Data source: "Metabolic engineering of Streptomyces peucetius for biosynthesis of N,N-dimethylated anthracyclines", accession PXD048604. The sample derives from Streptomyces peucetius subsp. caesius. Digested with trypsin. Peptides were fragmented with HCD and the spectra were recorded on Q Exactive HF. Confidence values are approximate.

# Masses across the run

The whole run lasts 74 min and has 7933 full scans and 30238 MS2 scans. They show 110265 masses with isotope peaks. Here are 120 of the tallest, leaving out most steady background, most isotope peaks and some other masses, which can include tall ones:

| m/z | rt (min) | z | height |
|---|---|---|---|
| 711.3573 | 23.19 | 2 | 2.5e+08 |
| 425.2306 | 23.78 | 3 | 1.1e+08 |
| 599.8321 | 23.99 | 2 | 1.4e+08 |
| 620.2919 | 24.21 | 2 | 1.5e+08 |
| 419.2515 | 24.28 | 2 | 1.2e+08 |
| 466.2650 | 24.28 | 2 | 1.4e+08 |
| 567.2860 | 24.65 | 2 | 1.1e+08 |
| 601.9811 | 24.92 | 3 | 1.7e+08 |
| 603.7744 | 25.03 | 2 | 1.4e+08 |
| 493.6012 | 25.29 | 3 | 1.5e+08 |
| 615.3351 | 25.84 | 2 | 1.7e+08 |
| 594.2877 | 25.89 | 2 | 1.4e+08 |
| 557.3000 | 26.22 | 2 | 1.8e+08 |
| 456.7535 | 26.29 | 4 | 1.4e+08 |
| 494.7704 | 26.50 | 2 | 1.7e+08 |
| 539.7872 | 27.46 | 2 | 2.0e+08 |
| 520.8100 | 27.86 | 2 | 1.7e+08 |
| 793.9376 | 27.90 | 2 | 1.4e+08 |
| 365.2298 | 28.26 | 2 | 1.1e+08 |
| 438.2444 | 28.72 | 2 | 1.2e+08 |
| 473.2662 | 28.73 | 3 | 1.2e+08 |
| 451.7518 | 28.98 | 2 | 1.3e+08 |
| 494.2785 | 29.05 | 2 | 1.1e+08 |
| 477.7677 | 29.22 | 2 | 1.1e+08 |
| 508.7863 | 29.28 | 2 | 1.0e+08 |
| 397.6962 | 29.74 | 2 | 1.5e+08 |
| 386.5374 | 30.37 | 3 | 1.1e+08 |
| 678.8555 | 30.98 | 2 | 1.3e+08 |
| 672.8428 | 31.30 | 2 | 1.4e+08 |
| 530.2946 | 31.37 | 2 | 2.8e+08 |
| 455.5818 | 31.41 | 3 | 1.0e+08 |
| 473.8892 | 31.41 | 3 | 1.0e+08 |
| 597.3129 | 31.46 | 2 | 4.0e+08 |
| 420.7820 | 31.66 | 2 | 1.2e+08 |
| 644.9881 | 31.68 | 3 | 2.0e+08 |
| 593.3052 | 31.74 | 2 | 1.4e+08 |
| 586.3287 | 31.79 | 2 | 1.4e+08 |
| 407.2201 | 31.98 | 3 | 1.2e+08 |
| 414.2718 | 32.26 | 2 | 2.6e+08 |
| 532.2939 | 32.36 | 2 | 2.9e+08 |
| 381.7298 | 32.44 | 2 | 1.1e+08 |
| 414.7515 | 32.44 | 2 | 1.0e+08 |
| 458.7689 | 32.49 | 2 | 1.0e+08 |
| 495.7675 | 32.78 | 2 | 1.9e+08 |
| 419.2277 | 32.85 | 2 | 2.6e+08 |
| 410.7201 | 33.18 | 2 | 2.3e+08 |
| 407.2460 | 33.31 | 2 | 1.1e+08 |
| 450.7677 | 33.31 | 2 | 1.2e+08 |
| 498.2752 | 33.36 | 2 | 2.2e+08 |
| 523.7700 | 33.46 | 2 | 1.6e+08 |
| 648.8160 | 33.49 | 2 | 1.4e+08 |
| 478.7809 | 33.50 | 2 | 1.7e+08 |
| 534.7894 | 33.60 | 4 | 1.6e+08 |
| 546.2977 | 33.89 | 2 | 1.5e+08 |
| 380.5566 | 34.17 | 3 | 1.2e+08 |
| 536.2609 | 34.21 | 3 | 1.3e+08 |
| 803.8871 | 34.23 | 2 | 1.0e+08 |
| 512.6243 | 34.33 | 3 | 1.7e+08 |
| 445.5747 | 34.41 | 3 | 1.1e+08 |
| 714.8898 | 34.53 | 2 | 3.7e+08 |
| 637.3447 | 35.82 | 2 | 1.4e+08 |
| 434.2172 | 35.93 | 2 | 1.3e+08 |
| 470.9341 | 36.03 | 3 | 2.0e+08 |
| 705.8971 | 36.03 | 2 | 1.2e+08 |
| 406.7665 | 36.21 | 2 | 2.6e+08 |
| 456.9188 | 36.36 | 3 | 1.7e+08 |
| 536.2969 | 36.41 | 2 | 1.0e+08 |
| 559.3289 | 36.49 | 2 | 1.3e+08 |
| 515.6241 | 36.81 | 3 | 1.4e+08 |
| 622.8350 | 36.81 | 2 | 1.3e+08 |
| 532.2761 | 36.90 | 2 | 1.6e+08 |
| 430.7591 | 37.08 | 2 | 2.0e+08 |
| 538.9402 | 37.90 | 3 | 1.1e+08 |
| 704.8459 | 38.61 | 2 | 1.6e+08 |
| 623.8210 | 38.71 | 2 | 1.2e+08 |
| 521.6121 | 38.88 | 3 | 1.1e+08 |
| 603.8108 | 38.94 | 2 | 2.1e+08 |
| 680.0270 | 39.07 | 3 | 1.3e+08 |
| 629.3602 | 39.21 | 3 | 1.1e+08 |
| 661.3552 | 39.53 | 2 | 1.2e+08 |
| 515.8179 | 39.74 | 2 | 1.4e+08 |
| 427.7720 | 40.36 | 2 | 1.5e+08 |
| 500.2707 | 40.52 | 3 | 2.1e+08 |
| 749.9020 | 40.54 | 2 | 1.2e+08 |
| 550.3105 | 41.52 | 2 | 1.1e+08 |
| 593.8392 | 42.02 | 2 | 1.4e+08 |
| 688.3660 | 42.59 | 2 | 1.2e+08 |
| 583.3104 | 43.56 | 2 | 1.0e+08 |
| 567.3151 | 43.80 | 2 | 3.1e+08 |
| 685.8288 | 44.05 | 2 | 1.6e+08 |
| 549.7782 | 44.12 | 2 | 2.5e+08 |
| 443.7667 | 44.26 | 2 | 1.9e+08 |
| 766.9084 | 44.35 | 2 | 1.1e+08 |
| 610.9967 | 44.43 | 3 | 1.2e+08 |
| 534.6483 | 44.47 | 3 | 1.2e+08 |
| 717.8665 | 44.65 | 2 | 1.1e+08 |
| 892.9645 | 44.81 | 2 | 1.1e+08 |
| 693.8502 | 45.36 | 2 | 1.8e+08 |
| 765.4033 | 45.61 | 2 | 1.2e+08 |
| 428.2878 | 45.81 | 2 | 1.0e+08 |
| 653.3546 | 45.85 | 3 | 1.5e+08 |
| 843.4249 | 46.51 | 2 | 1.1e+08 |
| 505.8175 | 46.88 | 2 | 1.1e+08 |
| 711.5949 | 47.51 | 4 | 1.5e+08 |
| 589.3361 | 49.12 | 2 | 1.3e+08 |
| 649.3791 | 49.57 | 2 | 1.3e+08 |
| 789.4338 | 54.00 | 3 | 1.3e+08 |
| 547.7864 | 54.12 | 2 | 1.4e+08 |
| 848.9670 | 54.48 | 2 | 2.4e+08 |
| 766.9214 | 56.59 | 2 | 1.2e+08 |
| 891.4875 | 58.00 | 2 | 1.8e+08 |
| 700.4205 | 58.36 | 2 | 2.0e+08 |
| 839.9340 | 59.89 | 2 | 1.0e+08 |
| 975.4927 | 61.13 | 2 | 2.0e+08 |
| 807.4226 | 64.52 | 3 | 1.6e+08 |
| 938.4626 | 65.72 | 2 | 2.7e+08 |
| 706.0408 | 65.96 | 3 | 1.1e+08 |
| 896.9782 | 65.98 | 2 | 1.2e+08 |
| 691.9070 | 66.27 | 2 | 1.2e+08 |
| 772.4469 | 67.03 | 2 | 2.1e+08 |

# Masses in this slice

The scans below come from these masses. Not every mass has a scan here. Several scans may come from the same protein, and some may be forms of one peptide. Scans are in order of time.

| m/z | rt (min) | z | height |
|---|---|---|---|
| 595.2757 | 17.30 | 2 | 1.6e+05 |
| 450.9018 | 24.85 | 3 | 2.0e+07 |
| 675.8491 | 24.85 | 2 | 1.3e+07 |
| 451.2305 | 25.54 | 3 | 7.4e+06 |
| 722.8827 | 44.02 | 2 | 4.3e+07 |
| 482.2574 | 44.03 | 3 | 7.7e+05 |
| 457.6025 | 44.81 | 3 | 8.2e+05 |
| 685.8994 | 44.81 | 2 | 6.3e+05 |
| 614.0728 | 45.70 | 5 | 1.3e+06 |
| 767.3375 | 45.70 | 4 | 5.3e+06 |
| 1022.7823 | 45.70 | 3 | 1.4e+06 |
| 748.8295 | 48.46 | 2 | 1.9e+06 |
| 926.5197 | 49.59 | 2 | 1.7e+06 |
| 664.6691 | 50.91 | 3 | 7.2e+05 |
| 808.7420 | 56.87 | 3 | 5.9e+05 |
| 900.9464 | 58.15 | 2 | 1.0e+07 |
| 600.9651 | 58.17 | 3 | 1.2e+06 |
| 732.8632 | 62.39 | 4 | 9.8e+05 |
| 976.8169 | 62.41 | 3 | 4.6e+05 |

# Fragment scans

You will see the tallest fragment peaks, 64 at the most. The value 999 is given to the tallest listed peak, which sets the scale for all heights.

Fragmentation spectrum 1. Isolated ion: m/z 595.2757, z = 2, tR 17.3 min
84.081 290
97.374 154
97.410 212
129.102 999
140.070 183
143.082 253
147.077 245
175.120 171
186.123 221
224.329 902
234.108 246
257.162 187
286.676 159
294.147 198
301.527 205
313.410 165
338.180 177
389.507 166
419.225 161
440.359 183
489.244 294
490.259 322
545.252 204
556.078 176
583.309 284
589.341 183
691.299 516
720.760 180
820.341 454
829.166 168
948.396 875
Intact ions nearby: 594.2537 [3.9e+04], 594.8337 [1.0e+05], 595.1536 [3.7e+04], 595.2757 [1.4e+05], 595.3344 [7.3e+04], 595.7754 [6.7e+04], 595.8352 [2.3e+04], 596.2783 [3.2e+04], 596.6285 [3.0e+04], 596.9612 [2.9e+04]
Proposed peptide: AAVGAESDGAADR
Confidence in the match: 99%
Matched peaks: 143.082 = b2, 175.120 = y1, 489.244 = y5, 691.299 = y7, 820.341 = y8, 948.396 = y10

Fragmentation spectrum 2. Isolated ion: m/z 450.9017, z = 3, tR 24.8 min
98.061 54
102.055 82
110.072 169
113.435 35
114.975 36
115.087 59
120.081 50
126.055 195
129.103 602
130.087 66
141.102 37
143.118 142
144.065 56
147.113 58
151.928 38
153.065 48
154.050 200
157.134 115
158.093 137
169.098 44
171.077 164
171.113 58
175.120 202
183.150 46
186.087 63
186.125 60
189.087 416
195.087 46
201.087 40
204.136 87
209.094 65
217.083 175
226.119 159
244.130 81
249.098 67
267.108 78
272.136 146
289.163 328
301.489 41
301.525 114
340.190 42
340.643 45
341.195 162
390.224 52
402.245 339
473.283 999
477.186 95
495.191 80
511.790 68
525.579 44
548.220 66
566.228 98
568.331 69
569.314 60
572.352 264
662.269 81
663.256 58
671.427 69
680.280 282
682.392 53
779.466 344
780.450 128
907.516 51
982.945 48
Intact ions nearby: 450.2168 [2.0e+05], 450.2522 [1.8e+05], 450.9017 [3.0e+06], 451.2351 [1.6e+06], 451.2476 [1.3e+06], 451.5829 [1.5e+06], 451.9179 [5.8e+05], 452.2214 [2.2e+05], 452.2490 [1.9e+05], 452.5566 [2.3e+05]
Proposed peptide: EHNNANVVAIGGR
Confidence in the match: 99%
From: Ribose-5-phosphate isomerase B (OGH68_11975, A0ABY6I576)
Matched peaks: 102.055 = a1, 110.072 = Imm-H, 143.118 = VA-28 internal, 158.093 = y1-17, 171.113 = VA internal, 175.120 = y1, 186.087 = NA internal, 249.098 = b2-18, 267.108 = b2, 272.136 = y3-17, 289.163 = y3, 340.643 = b6^2+, 402.245 = y4, 473.283 = y5, 477.186 = b4-18, 495.191 = b4, 548.220 = b5-18, 566.228 = b5, 572.352 = y6, 662.269 = b6-18, 663.256 = b6-17, 671.427 = y7, 680.280 = b6

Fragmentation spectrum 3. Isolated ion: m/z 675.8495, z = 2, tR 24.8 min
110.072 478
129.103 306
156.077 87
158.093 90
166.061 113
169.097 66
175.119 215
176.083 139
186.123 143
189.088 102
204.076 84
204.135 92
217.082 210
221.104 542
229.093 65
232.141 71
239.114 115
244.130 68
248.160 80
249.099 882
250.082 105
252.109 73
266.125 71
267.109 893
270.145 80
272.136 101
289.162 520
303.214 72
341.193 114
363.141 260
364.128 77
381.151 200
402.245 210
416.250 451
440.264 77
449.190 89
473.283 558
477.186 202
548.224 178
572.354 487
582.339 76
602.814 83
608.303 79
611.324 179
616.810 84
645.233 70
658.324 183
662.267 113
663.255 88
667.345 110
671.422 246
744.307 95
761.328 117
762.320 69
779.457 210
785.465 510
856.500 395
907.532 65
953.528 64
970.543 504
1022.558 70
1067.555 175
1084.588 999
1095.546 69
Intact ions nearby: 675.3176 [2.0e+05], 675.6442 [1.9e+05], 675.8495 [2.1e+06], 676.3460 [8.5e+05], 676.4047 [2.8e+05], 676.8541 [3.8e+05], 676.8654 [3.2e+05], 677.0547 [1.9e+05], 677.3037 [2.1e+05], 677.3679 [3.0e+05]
The same neutral mass as scan 2, at another charge and at about the same time. Recurring here: scan 2's b2, y1, y3, y4, y5, y6 and y7.
Proposed peptide: EHNNANVVAIGGR
Confidence in the match: 99%
From: Ribose-5-phosphate isomerase B (OGH68_11975, A0ABY6I576)
Matched peaks: 110.072 = Imm-H, 158.093 = y1-17, 175.119 = y1, 229.093 = NN internal, 232.141 = y2, 239.114 = a2, 249.099 = b2-18, 252.109 = HN internal, 267.109 = b2, 272.136 = y3-17, 289.162 = y3, 363.141 = b3-18, 364.128 = b3-17, 381.151 = b3, 402.245 = y4, 473.283 = y5, 477.186 = b4-18, 548.224 = b5-18, 572.354 = y6, 602.814 = y12-17^2+, 611.324 = y12^2+, 662.267 = b6-18, 663.255 = b6-17, 671.422 = y7, 761.328 = b7-18, 762.320 = b7-17, 785.465 = y8, 856.500 = y9, 970.543 = y10, 1067.555 = y11-17, 1084.588 = y11

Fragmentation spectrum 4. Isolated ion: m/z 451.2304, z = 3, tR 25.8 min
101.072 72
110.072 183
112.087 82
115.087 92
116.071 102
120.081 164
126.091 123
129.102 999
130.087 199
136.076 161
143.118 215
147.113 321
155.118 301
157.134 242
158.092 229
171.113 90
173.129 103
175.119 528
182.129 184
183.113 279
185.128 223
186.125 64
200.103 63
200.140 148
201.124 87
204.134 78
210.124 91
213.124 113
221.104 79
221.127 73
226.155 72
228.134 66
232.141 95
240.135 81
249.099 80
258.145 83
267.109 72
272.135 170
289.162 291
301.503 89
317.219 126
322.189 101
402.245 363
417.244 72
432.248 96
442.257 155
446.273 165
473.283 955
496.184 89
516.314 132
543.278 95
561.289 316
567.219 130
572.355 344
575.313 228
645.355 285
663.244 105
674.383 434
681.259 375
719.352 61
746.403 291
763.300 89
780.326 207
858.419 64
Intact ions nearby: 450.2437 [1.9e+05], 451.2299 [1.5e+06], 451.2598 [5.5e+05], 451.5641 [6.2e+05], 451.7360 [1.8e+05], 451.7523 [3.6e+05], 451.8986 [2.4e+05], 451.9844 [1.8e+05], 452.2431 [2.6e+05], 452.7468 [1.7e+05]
Compared with scan 3, this peptide measures about 0.98 Da heavier. The peaks in common include scan 3's b2, y1, y2, y3, y4, y5 and y6.
Proposed peptide: EHNN(+0.98)ANVVAIGGR
Confidence in the match: 55%
Other contenders: EHN(+0.98)NANVVAIGGR [40%]
From: Ribose-5-phosphate isomerase B (OGH68_11975, A0ABY6I576)
Matched peaks for the first candidate: 110.072 = Imm-H, 112.087 = Imm-R-17, 158.092 = y1-17, 175.119 = y1, 228.134 = IGG internal, 232.141 = y2, 249.099 = b2-18, 267.109 = b2, 272.135 = y3-17, 289.162 = y3, 402.245 = y4, 473.283 = y5, 496.184 = b4, 567.219 = b5, 572.355 = y6, 663.244 = b6-18, 681.259 = b6, 763.300 = b7-17, 780.326 = b7

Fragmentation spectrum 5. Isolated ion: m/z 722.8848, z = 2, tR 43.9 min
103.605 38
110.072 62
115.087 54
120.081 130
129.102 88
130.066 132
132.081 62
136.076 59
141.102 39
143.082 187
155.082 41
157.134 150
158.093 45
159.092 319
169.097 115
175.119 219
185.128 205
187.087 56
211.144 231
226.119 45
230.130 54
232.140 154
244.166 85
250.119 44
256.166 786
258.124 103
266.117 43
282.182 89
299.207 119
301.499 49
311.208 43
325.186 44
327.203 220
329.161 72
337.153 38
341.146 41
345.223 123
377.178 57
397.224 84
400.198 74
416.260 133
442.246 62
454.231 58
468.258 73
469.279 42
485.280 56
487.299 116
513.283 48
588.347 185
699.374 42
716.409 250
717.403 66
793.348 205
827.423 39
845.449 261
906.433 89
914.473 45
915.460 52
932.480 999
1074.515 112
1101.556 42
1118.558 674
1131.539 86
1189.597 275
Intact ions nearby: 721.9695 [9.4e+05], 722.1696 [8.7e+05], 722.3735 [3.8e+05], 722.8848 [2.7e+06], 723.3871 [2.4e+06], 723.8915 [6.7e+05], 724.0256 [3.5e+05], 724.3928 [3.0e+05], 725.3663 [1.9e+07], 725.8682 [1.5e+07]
Proposed peptide: AALAWSEQTAALGR
Confidence in the match: 99%
From: Ribose-5-phosphate isomerase B (OGH68_11975, A0ABY6I576)
Matched peaks: 115.087 = a2, 143.082 = b2, 157.134 = AL-28 internal, 158.093 = y1-17, 159.092 = Imm-W, 175.119 = y1, 185.128 = AL internal, 230.130 = AW-28 internal, 232.140 = y2, 256.166 = b3, 258.124 = AW internal, 299.207 = a4, 327.203 = b4, 345.223 = y3, 416.260 = y4, 442.246 = ALAW internal, 487.299 = y5, 513.283 = b5, 588.347 = y6, 699.374 = y7-17, 716.409 = y7, 845.449 = y8, 914.473 = y9-18, 915.460 = y9-17, 932.480 = y9, 1118.558 = y10, 1189.597 = y11

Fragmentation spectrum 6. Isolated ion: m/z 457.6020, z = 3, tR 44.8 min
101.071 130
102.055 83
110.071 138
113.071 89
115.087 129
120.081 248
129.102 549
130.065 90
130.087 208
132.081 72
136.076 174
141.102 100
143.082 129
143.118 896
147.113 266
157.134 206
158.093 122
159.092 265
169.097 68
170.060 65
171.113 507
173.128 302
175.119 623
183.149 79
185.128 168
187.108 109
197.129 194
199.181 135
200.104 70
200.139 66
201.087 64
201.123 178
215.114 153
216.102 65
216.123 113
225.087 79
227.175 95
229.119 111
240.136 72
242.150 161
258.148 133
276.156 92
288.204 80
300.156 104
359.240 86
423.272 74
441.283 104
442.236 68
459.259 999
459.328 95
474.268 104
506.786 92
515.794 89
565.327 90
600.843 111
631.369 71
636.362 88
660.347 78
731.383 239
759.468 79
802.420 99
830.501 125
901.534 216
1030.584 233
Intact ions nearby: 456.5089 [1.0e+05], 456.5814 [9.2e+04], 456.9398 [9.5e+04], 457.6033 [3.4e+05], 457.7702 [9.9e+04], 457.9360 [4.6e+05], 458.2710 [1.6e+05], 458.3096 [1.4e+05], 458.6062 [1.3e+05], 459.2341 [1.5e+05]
Proposed peptide: VAAVEAAKEILEK
Confidence in the match: 99%
Matched peaks: 102.055 = Imm-E, 129.102 = y1-18, 130.087 = y1-17, 143.118 = a2, 147.113 = y1, 171.113 = b2, 242.150 = b3, 258.148 = y2-18, 276.156 = y2, 300.156 = AVE internal, 506.786 = y9-18^2+, 515.794 = y9^2+, 565.327 = y10^2+, 600.843 = y11^2+, 631.369 = y5, 636.362 = y12^2+, 759.468 = y6, 830.501 = y7, 901.534 = y8, 1030.584 = y9
Apparently also in the isolation window: LAAWDALR, 2+, precursor 458.26. Ions: 175.119 = y1, 185.128 = b2, 288.204 = y2, 359.240 = y3, 474.268 = y4, 660.347 = y5, 731.383 = y6, 802.420 = y7

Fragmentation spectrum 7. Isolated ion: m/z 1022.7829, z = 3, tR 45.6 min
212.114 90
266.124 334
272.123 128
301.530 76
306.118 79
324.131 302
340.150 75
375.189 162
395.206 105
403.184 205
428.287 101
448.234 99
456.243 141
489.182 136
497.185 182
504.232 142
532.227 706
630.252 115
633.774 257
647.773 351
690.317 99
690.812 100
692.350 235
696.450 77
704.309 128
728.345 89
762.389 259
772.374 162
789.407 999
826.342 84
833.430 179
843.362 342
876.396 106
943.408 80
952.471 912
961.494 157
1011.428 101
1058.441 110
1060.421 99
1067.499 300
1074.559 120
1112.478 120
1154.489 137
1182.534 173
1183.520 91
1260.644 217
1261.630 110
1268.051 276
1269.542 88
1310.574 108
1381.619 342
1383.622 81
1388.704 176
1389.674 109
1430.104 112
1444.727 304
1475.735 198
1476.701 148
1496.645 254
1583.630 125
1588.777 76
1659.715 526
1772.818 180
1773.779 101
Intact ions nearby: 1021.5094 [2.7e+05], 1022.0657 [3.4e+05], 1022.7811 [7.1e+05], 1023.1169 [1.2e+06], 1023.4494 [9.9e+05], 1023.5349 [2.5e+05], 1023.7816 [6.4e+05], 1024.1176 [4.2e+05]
Proposed peptide: AHGHEPVDC(+57.02)GPHIYDAQDDYPPFC(+57.02)LR
Confidence in the match: 99%
From: Ribose-5-phosphate isomerase B (OGH68_11975, A0ABY6I576)
Matched peaks: 266.124 = b3, 306.118 = GHE-18 internal, 324.131 = GHE internal, 375.189 = a4, 395.206 = y6^2+, 403.184 = b4, 448.234 = y3, 504.232 = a5, 532.227 = b5, 647.773 = b12^2+, 692.350 = y5, 704.309 = b13^2+, 728.345 = b7, 772.374 = y6-17, 789.407 = y6, 843.362 = b8, 952.471 = y7, 1060.421 = b10, 1067.499 = y8, 1112.478 = y18^2+, 1182.534 = y9, 1268.051 = y21^2+, 1310.574 = y10, 1381.619 = y11, 1496.645 = y12, 1659.715 = y13, 1772.818 = y14

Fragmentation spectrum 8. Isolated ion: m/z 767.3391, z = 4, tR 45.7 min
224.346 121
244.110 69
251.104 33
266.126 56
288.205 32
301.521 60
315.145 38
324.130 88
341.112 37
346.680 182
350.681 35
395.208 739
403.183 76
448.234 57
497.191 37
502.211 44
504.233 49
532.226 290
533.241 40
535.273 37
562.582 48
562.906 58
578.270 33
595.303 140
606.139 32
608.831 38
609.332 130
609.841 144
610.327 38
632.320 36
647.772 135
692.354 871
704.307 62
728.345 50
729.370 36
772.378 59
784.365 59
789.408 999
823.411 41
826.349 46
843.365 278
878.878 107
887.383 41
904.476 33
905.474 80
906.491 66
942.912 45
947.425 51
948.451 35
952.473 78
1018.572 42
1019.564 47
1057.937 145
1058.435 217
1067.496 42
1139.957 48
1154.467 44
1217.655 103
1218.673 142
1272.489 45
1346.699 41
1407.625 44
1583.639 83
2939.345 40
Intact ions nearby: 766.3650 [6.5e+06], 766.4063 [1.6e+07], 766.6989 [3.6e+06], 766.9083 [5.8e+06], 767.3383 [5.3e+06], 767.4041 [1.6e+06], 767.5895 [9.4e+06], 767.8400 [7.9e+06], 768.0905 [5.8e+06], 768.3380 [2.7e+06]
The same neutral mass as scan 7, in a different charge state and at about the same time. The peaks in common include scan 7's b12^2+, b13^2+, y3, y5, y6, y6^2+, y7 and y8.
Proposed peptide: AHGHEPVDC(+57.02)GPHIYDAQDDYPPFC(+57.02)LR
Confidence in the match: 99%
From: Ribose-5-phosphate isomerase B (OGH68_11975, A0ABY6I576)
Matched peaks: 266.126 = b3, 288.205 = y2, 315.145 = b6^2+, 324.130 = GHE internal, 346.680 = y5^2+, 395.208 = y6^2+, 403.183 = b4, 448.234 = y3, 502.211 = b9^2+, 504.233 = a5, 532.226 = b5, 562.582 = b15^3+, 578.270 = y4-17, 595.303 = y4, 647.772 = b12^2+, 692.354 = y5, 704.307 = b13^2+, 728.345 = b7, 772.378 = y6-17, 789.408 = y6, 843.365 = b8, 878.878 = b16^2+, 942.912 = b17^2+, 952.473 = y7, 1057.937 = b19^2+, 1058.435 = b19^2+ isotope, 1067.496 = y8, 1407.625 = b13

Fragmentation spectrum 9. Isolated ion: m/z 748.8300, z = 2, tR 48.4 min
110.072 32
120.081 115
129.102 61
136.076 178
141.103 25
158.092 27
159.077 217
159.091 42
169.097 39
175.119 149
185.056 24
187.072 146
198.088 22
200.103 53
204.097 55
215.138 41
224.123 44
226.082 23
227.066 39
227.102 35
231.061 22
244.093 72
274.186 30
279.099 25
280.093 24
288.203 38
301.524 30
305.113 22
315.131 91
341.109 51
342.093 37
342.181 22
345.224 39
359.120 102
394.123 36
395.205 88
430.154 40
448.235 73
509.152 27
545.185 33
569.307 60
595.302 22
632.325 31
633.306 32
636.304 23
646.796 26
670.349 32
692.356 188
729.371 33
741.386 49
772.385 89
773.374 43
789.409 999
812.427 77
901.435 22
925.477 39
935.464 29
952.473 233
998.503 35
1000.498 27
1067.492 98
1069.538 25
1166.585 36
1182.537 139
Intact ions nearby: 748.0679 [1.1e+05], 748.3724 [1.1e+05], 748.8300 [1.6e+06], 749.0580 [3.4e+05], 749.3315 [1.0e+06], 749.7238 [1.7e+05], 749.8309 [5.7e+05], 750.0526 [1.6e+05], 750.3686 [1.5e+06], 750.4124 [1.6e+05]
Relative to scan 7, this peptide measures about 1569.68 Da lighter. The peaks in common include that scan's y3, y5, y6, y6^2+, y7, y8 and y9.
Proposed peptide: DAQDDYPPFC(+57.02)LR
Confidence in the match: 99%
From: Ribose-5-phosphate isomerase B (OGH68_11975, A0ABY6I576)
Matched peaks: 120.081 = Imm-F, 136.076 = Imm-Y, 158.092 = y1-17, 159.077 = a2, 175.119 = y1, 187.072 = b2, 200.103 = AQ internal, 231.061 = DD internal, 244.093 = QD internal, 279.099 = DY internal, 288.203 = y2, 315.131 = b3, 342.181 = PPF internal, 359.120 = QDD internal, 394.123 = DDY internal, 395.205 = y6^2+, 430.154 = b4, 448.235 = y3, 545.185 = b5, 595.302 = y4, 646.796 = y10-18^2+, 692.356 = y5, 772.385 = y6-17, 789.409 = y6, 952.473 = y7, 1067.492 = y8, 1182.537 = y9

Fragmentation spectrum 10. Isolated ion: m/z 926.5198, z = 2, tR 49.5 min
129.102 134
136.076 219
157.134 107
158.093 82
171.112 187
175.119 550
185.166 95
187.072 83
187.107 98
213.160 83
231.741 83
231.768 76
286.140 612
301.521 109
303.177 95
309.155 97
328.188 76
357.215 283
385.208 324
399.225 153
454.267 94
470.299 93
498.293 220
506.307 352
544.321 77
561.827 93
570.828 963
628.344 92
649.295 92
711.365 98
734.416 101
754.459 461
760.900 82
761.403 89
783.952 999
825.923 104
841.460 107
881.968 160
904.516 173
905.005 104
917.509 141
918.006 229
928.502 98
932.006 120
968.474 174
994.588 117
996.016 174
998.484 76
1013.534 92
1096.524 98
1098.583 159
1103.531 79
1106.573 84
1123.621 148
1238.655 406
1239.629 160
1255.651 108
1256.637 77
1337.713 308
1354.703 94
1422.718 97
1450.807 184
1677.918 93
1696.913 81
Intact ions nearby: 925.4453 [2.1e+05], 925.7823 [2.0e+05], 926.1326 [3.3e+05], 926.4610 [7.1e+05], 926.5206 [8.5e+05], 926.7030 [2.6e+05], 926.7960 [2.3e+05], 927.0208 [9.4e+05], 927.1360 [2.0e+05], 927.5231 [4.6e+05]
Proposed peptide: VADVLVDETRPLLQGAR
Confidence in the match: 99%
Matched peaks: 158.093 = y1-17, 171.112 = b2, 175.119 = y1, 185.166 = VL-28 internal, 187.072 = AD internal, 213.160 = VL internal, 286.140 = b3, 303.177 = y3, 328.188 = DVL internal, 357.215 = a4, 385.208 = b4, 399.225 = ADVL internal, 470.299 = a5, 498.293 = b5, 506.307 = y9^2+, 544.321 = y5, 561.827 = y10-18^2+, 570.828 = y10^2+, 628.344 = y11^2+, 734.416 = y13^2+, 754.459 = y7, 783.952 = y14^2+, 841.460 = y15^2+, 917.509 = parent-18^2+, 918.006 = parent-17^2+, 994.588 = y9-17, 1098.583 = b10, 1123.621 = y10-17, 1238.655 = y11-17, 1337.713 = y12-17, 1450.807 = y13-17, 1677.918 = b16

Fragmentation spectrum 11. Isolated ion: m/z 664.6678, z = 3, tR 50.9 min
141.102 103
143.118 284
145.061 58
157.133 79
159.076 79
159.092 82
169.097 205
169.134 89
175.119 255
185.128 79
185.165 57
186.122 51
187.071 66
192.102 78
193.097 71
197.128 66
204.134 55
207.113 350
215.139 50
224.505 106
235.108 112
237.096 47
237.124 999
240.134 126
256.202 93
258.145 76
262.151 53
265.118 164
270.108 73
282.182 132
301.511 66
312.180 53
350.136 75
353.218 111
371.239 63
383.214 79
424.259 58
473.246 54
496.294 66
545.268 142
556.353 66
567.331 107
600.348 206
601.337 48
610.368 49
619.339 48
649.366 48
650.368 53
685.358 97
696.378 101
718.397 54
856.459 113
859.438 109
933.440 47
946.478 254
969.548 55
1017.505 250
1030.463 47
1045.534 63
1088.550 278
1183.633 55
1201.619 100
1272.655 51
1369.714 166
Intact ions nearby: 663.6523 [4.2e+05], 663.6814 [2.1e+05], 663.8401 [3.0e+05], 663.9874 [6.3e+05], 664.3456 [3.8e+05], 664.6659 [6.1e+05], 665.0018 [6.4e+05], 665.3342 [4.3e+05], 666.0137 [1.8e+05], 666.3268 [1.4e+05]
Proposed peptide: TYESAAPALAASYEALAHR
Confidence in the match: 99%
From: MurR/RpiR family transcriptional regulator (OGH68_16310, A0ABY6I822)
Matched peaks: 141.102 = AP-28 internal, 157.133 = AL-28 internal, 159.076 = SA internal, 169.097 = AP internal, 175.119 = y1, 185.128 = AL internal, 237.124 = a2, 240.134 = AAP internal, 265.118 = b2, 282.182 = PAL internal, 312.180 = y2, 353.218 = APAL internal, 383.214 = y3, 496.294 = y4, 567.331 = y5, 685.358 = y13^2+, 696.378 = y6, 859.438 = y7, 946.478 = y8, 1017.505 = y9, 1088.550 = y10, 1183.633 = y11-18, 1201.619 = y11, 1272.655 = y12, 1369.714 = y13

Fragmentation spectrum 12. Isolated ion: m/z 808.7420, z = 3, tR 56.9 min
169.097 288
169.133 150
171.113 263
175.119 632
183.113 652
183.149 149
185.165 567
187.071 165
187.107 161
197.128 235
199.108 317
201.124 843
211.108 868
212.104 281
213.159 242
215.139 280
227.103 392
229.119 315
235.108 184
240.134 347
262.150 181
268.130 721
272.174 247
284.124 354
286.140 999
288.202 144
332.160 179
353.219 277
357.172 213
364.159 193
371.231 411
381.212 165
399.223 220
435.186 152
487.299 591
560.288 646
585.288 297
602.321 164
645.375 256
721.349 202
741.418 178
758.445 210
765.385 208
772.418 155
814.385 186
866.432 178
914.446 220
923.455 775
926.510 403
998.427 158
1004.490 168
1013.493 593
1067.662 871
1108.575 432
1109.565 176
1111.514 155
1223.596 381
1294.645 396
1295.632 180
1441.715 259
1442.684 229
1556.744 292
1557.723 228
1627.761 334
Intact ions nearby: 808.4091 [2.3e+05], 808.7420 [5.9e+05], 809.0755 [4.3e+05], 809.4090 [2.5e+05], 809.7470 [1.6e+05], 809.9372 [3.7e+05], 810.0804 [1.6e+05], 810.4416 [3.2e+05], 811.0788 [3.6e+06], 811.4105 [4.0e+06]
Proposed peptide: EVGLPTSLADFADK(+57.02)GTYDAQLR
Confidence in the match: 90%
Matched peaks: 171.113 = GL internal, 175.119 = y1, 187.071 = AD internal, 199.108 = PT internal, 201.124 = a2, 211.108 = b2-18, 229.119 = b2, 268.130 = b3-18, 286.140 = b3, 288.202 = y2, 371.231 = a4, 381.212 = b4-18, 399.223 = b4, 487.299 = y4, 585.288 = y5-17, 602.321 = y5, 721.349 = y12^2+, 765.385 = y6, 814.385 = y14^2+, 866.432 = y7, 914.446 = y16^2+, 923.455 = y8, 1004.490 = y18-18^2+, 1013.493 = y18^2+, 1108.575 = y9, 1223.596 = y10, 1294.645 = y11, 1441.715 = y12, 1556.744 = y13, 1627.761 = y14

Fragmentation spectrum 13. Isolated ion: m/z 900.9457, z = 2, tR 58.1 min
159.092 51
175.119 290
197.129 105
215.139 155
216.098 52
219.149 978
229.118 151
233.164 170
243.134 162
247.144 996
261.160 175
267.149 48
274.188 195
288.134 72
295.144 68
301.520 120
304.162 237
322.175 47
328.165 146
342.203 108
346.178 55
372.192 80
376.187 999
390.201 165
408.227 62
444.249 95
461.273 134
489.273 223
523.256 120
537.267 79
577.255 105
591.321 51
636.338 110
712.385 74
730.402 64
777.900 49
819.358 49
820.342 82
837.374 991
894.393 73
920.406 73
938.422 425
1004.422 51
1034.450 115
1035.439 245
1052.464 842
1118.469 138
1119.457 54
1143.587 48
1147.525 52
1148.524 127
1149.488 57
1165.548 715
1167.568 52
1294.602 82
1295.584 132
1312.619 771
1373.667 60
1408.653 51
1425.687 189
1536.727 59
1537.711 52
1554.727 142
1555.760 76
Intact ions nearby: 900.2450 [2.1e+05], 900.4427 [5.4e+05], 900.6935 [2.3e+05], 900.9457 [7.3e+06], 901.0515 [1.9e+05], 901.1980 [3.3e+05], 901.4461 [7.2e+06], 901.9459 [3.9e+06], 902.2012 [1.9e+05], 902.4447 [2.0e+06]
Proposed peptide: FVEIFLNTPYSGEER
Confidence in the match: 99%
From: Ribose-5-phosphate isomerase B (OGH68_11975, A0ABY6I576)
Matched peaks: 175.119 = y1, 215.139 = EI-28 internal, 216.098 = NT internal, 219.149 = a2, 229.118 = VE internal, 233.164 = IF-28 internal, 243.134 = EI internal, 247.144 = b2, 261.160 = IF internal, 304.162 = y2, 342.203 = VEI internal, 372.192 = EIF-18 internal, 376.187 = b3, 390.201 = EIF internal, 461.273 = a4, 489.273 = b4, 577.255 = y5, 636.338 = b5, 819.358 = y7-18, 820.342 = y7-17, 837.374 = y7, 920.406 = y8-18, 938.422 = y8, 1034.450 = y9-18, 1035.439 = y9-17, 1052.464 = y9, 1148.524 = y10-17, 1165.548 = y10, 1294.602 = y11-18, 1295.584 = y11-17, 1312.619 = y11, 1425.687 = y12, 1536.727 = y13-18, 1537.711 = y13-17

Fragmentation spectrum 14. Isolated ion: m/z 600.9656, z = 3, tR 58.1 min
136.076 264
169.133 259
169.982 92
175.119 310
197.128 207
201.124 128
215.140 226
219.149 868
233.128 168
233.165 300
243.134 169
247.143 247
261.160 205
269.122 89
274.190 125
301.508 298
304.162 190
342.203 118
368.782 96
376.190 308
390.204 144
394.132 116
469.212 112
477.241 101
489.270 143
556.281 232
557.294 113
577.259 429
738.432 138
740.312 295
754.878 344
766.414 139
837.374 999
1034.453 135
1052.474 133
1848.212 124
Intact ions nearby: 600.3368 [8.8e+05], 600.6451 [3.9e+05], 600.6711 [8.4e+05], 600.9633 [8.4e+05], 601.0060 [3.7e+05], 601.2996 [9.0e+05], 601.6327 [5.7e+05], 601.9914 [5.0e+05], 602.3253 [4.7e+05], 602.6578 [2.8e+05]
The same neutral mass as scan 13, in a different charge state and at about the same time. Shared peaks include that scan's b2, b3, b4, y1, y2, y5, y7 and y9.
Proposed peptide: FVEIFLNTPYSGEER
Confidence in the match: 99%
From: Ribose-5-phosphate isomerase B (OGH68_11975, A0ABY6I576)
Matched peaks: 136.076 = Imm-Y, 175.119 = y1, 215.140 = EI-28 internal, 219.149 = a2, 233.165 = IF-28 internal, 243.134 = EI internal, 247.143 = b2, 261.160 = IF internal, 304.162 = y2, 342.203 = VEI internal, 376.190 = b3, 390.204 = EIF internal, 489.270 = b4, 577.259 = y5, 740.312 = y6, 837.374 = y7, 1034.453 = y9-18, 1052.474 = y9

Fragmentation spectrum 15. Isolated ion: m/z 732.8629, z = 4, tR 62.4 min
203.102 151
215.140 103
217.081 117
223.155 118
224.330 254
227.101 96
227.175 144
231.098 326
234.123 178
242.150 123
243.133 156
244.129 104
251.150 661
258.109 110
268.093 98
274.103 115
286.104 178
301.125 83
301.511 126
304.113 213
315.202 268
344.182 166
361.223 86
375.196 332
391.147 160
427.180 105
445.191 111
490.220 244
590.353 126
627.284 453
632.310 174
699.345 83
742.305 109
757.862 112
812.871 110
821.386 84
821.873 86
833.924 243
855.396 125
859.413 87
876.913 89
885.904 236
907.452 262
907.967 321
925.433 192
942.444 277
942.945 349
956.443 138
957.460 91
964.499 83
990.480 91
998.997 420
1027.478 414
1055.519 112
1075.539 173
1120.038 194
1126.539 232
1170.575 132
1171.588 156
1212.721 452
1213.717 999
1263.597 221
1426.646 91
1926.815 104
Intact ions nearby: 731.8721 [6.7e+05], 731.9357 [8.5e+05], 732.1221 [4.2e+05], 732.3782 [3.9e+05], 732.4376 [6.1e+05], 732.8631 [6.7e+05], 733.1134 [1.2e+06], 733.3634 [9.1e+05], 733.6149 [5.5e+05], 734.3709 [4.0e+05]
Proposed peptide: VSSTDVTEILLEQSYHVATLDHDAER
Confidence in the match: 99%
Matched peaks: 286.104 = STD-18 internal, 304.113 = STD internal, 344.182 = TEI internal, 375.196 = y3, 391.147 = SSTD internal, 445.191 = DVTE internal, 490.220 = b5, 627.284 = y5, 632.310 = y11^2+, 742.305 = y6, 812.871 = y14-17^2+, 821.386 = y14^2+, 855.396 = y7, 876.913 = y15-18^2+, 885.904 = y15^2+, 942.444 = y16^2+, 942.945 = y16^2+ isotope, 956.443 = y8, 990.480 = y17-17^2+, 998.997 = y17^2+, 1027.478 = y9, 1055.519 = y18^2+, 1120.038 = y19^2+, 1126.539 = y10, 1170.575 = y20^2+, 1263.597 = y11, 1426.646 = y12

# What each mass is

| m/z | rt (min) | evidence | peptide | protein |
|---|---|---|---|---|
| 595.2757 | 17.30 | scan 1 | AAVGAESDGAADR | - |
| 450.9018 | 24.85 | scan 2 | EHNNANVVAIGGR | Ribose-5-phosphate isomerase B (A0ABY6I576) |
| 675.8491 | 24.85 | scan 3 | EHNNANVVAIGGR | Ribose-5-phosphate isomerase B (A0ABY6I576) |
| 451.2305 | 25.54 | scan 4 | EHNN(+0.98)ANVVAIGGR (site uncertain) | Ribose-5-phosphate isomerase B (A0ABY6I576) |
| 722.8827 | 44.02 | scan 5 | AALAWSEQTAALGR | Ribose-5-phosphate isomerase B (A0ABY6I576) |
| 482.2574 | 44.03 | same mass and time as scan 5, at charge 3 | AALAWSEQTAALGR | Ribose-5-phosphate isomerase B (A0ABY6I576) |
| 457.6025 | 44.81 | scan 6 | VAAVEAAKEILEK | - |
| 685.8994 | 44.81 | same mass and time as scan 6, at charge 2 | VAAVEAAKEILEK | - |
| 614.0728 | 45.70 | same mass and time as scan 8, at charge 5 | AHGHEPVDC(+57.02)GPHIYDAQDDYPPFC(+57.02)LR | Ribose-5-phosphate isomerase B (A0ABY6I576) |
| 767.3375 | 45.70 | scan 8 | AHGHEPVDC(+57.02)GPHIYDAQDDYPPFC(+57.02)LR | Ribose-5-phosphate isomerase B (A0ABY6I576) |
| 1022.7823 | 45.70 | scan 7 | AHGHEPVDC(+57.02)GPHIYDAQDDYPPFC(+57.02)LR | Ribose-5-phosphate isomerase B (A0ABY6I576) |
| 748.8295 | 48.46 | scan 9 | DAQDDYPPFC(+57.02)LR | Ribose-5-phosphate isomerase B (A0ABY6I576) |
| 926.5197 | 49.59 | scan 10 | VADVLVDETRPLLQGAR | - |
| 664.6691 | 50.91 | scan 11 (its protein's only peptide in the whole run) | TYESAAPALAASYEALAHR | MurR/RpiR family transcriptional regulator (A0ABY6I822) (rests on one peptide) |
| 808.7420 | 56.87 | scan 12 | EVGLPTSLADFADK(+57.02)GTYDAQLR | - |
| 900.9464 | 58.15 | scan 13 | FVEIFLNTPYSGEER | Ribose-5-phosphate isomerase B (A0ABY6I576) |
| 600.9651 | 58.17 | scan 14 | FVEIFLNTPYSGEER | Ribose-5-phosphate isomerase B (A0ABY6I576) |
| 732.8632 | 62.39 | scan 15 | VSSTDVTEILLEQSYHVATLDHDAER | - |
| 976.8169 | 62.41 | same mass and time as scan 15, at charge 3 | VSSTDVTEILLEQSYHVATLDHDAER | - |

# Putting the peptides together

- Scans 2, 3, 4, 5, 7, 8, 9, 13 and 14: 5 peptides of Ribose-5-phosphate isomerase B (OGH68_11975, A0ABY6I576). These scans cover residues 24-49, 84-110 and 120-134 of its 162 residues.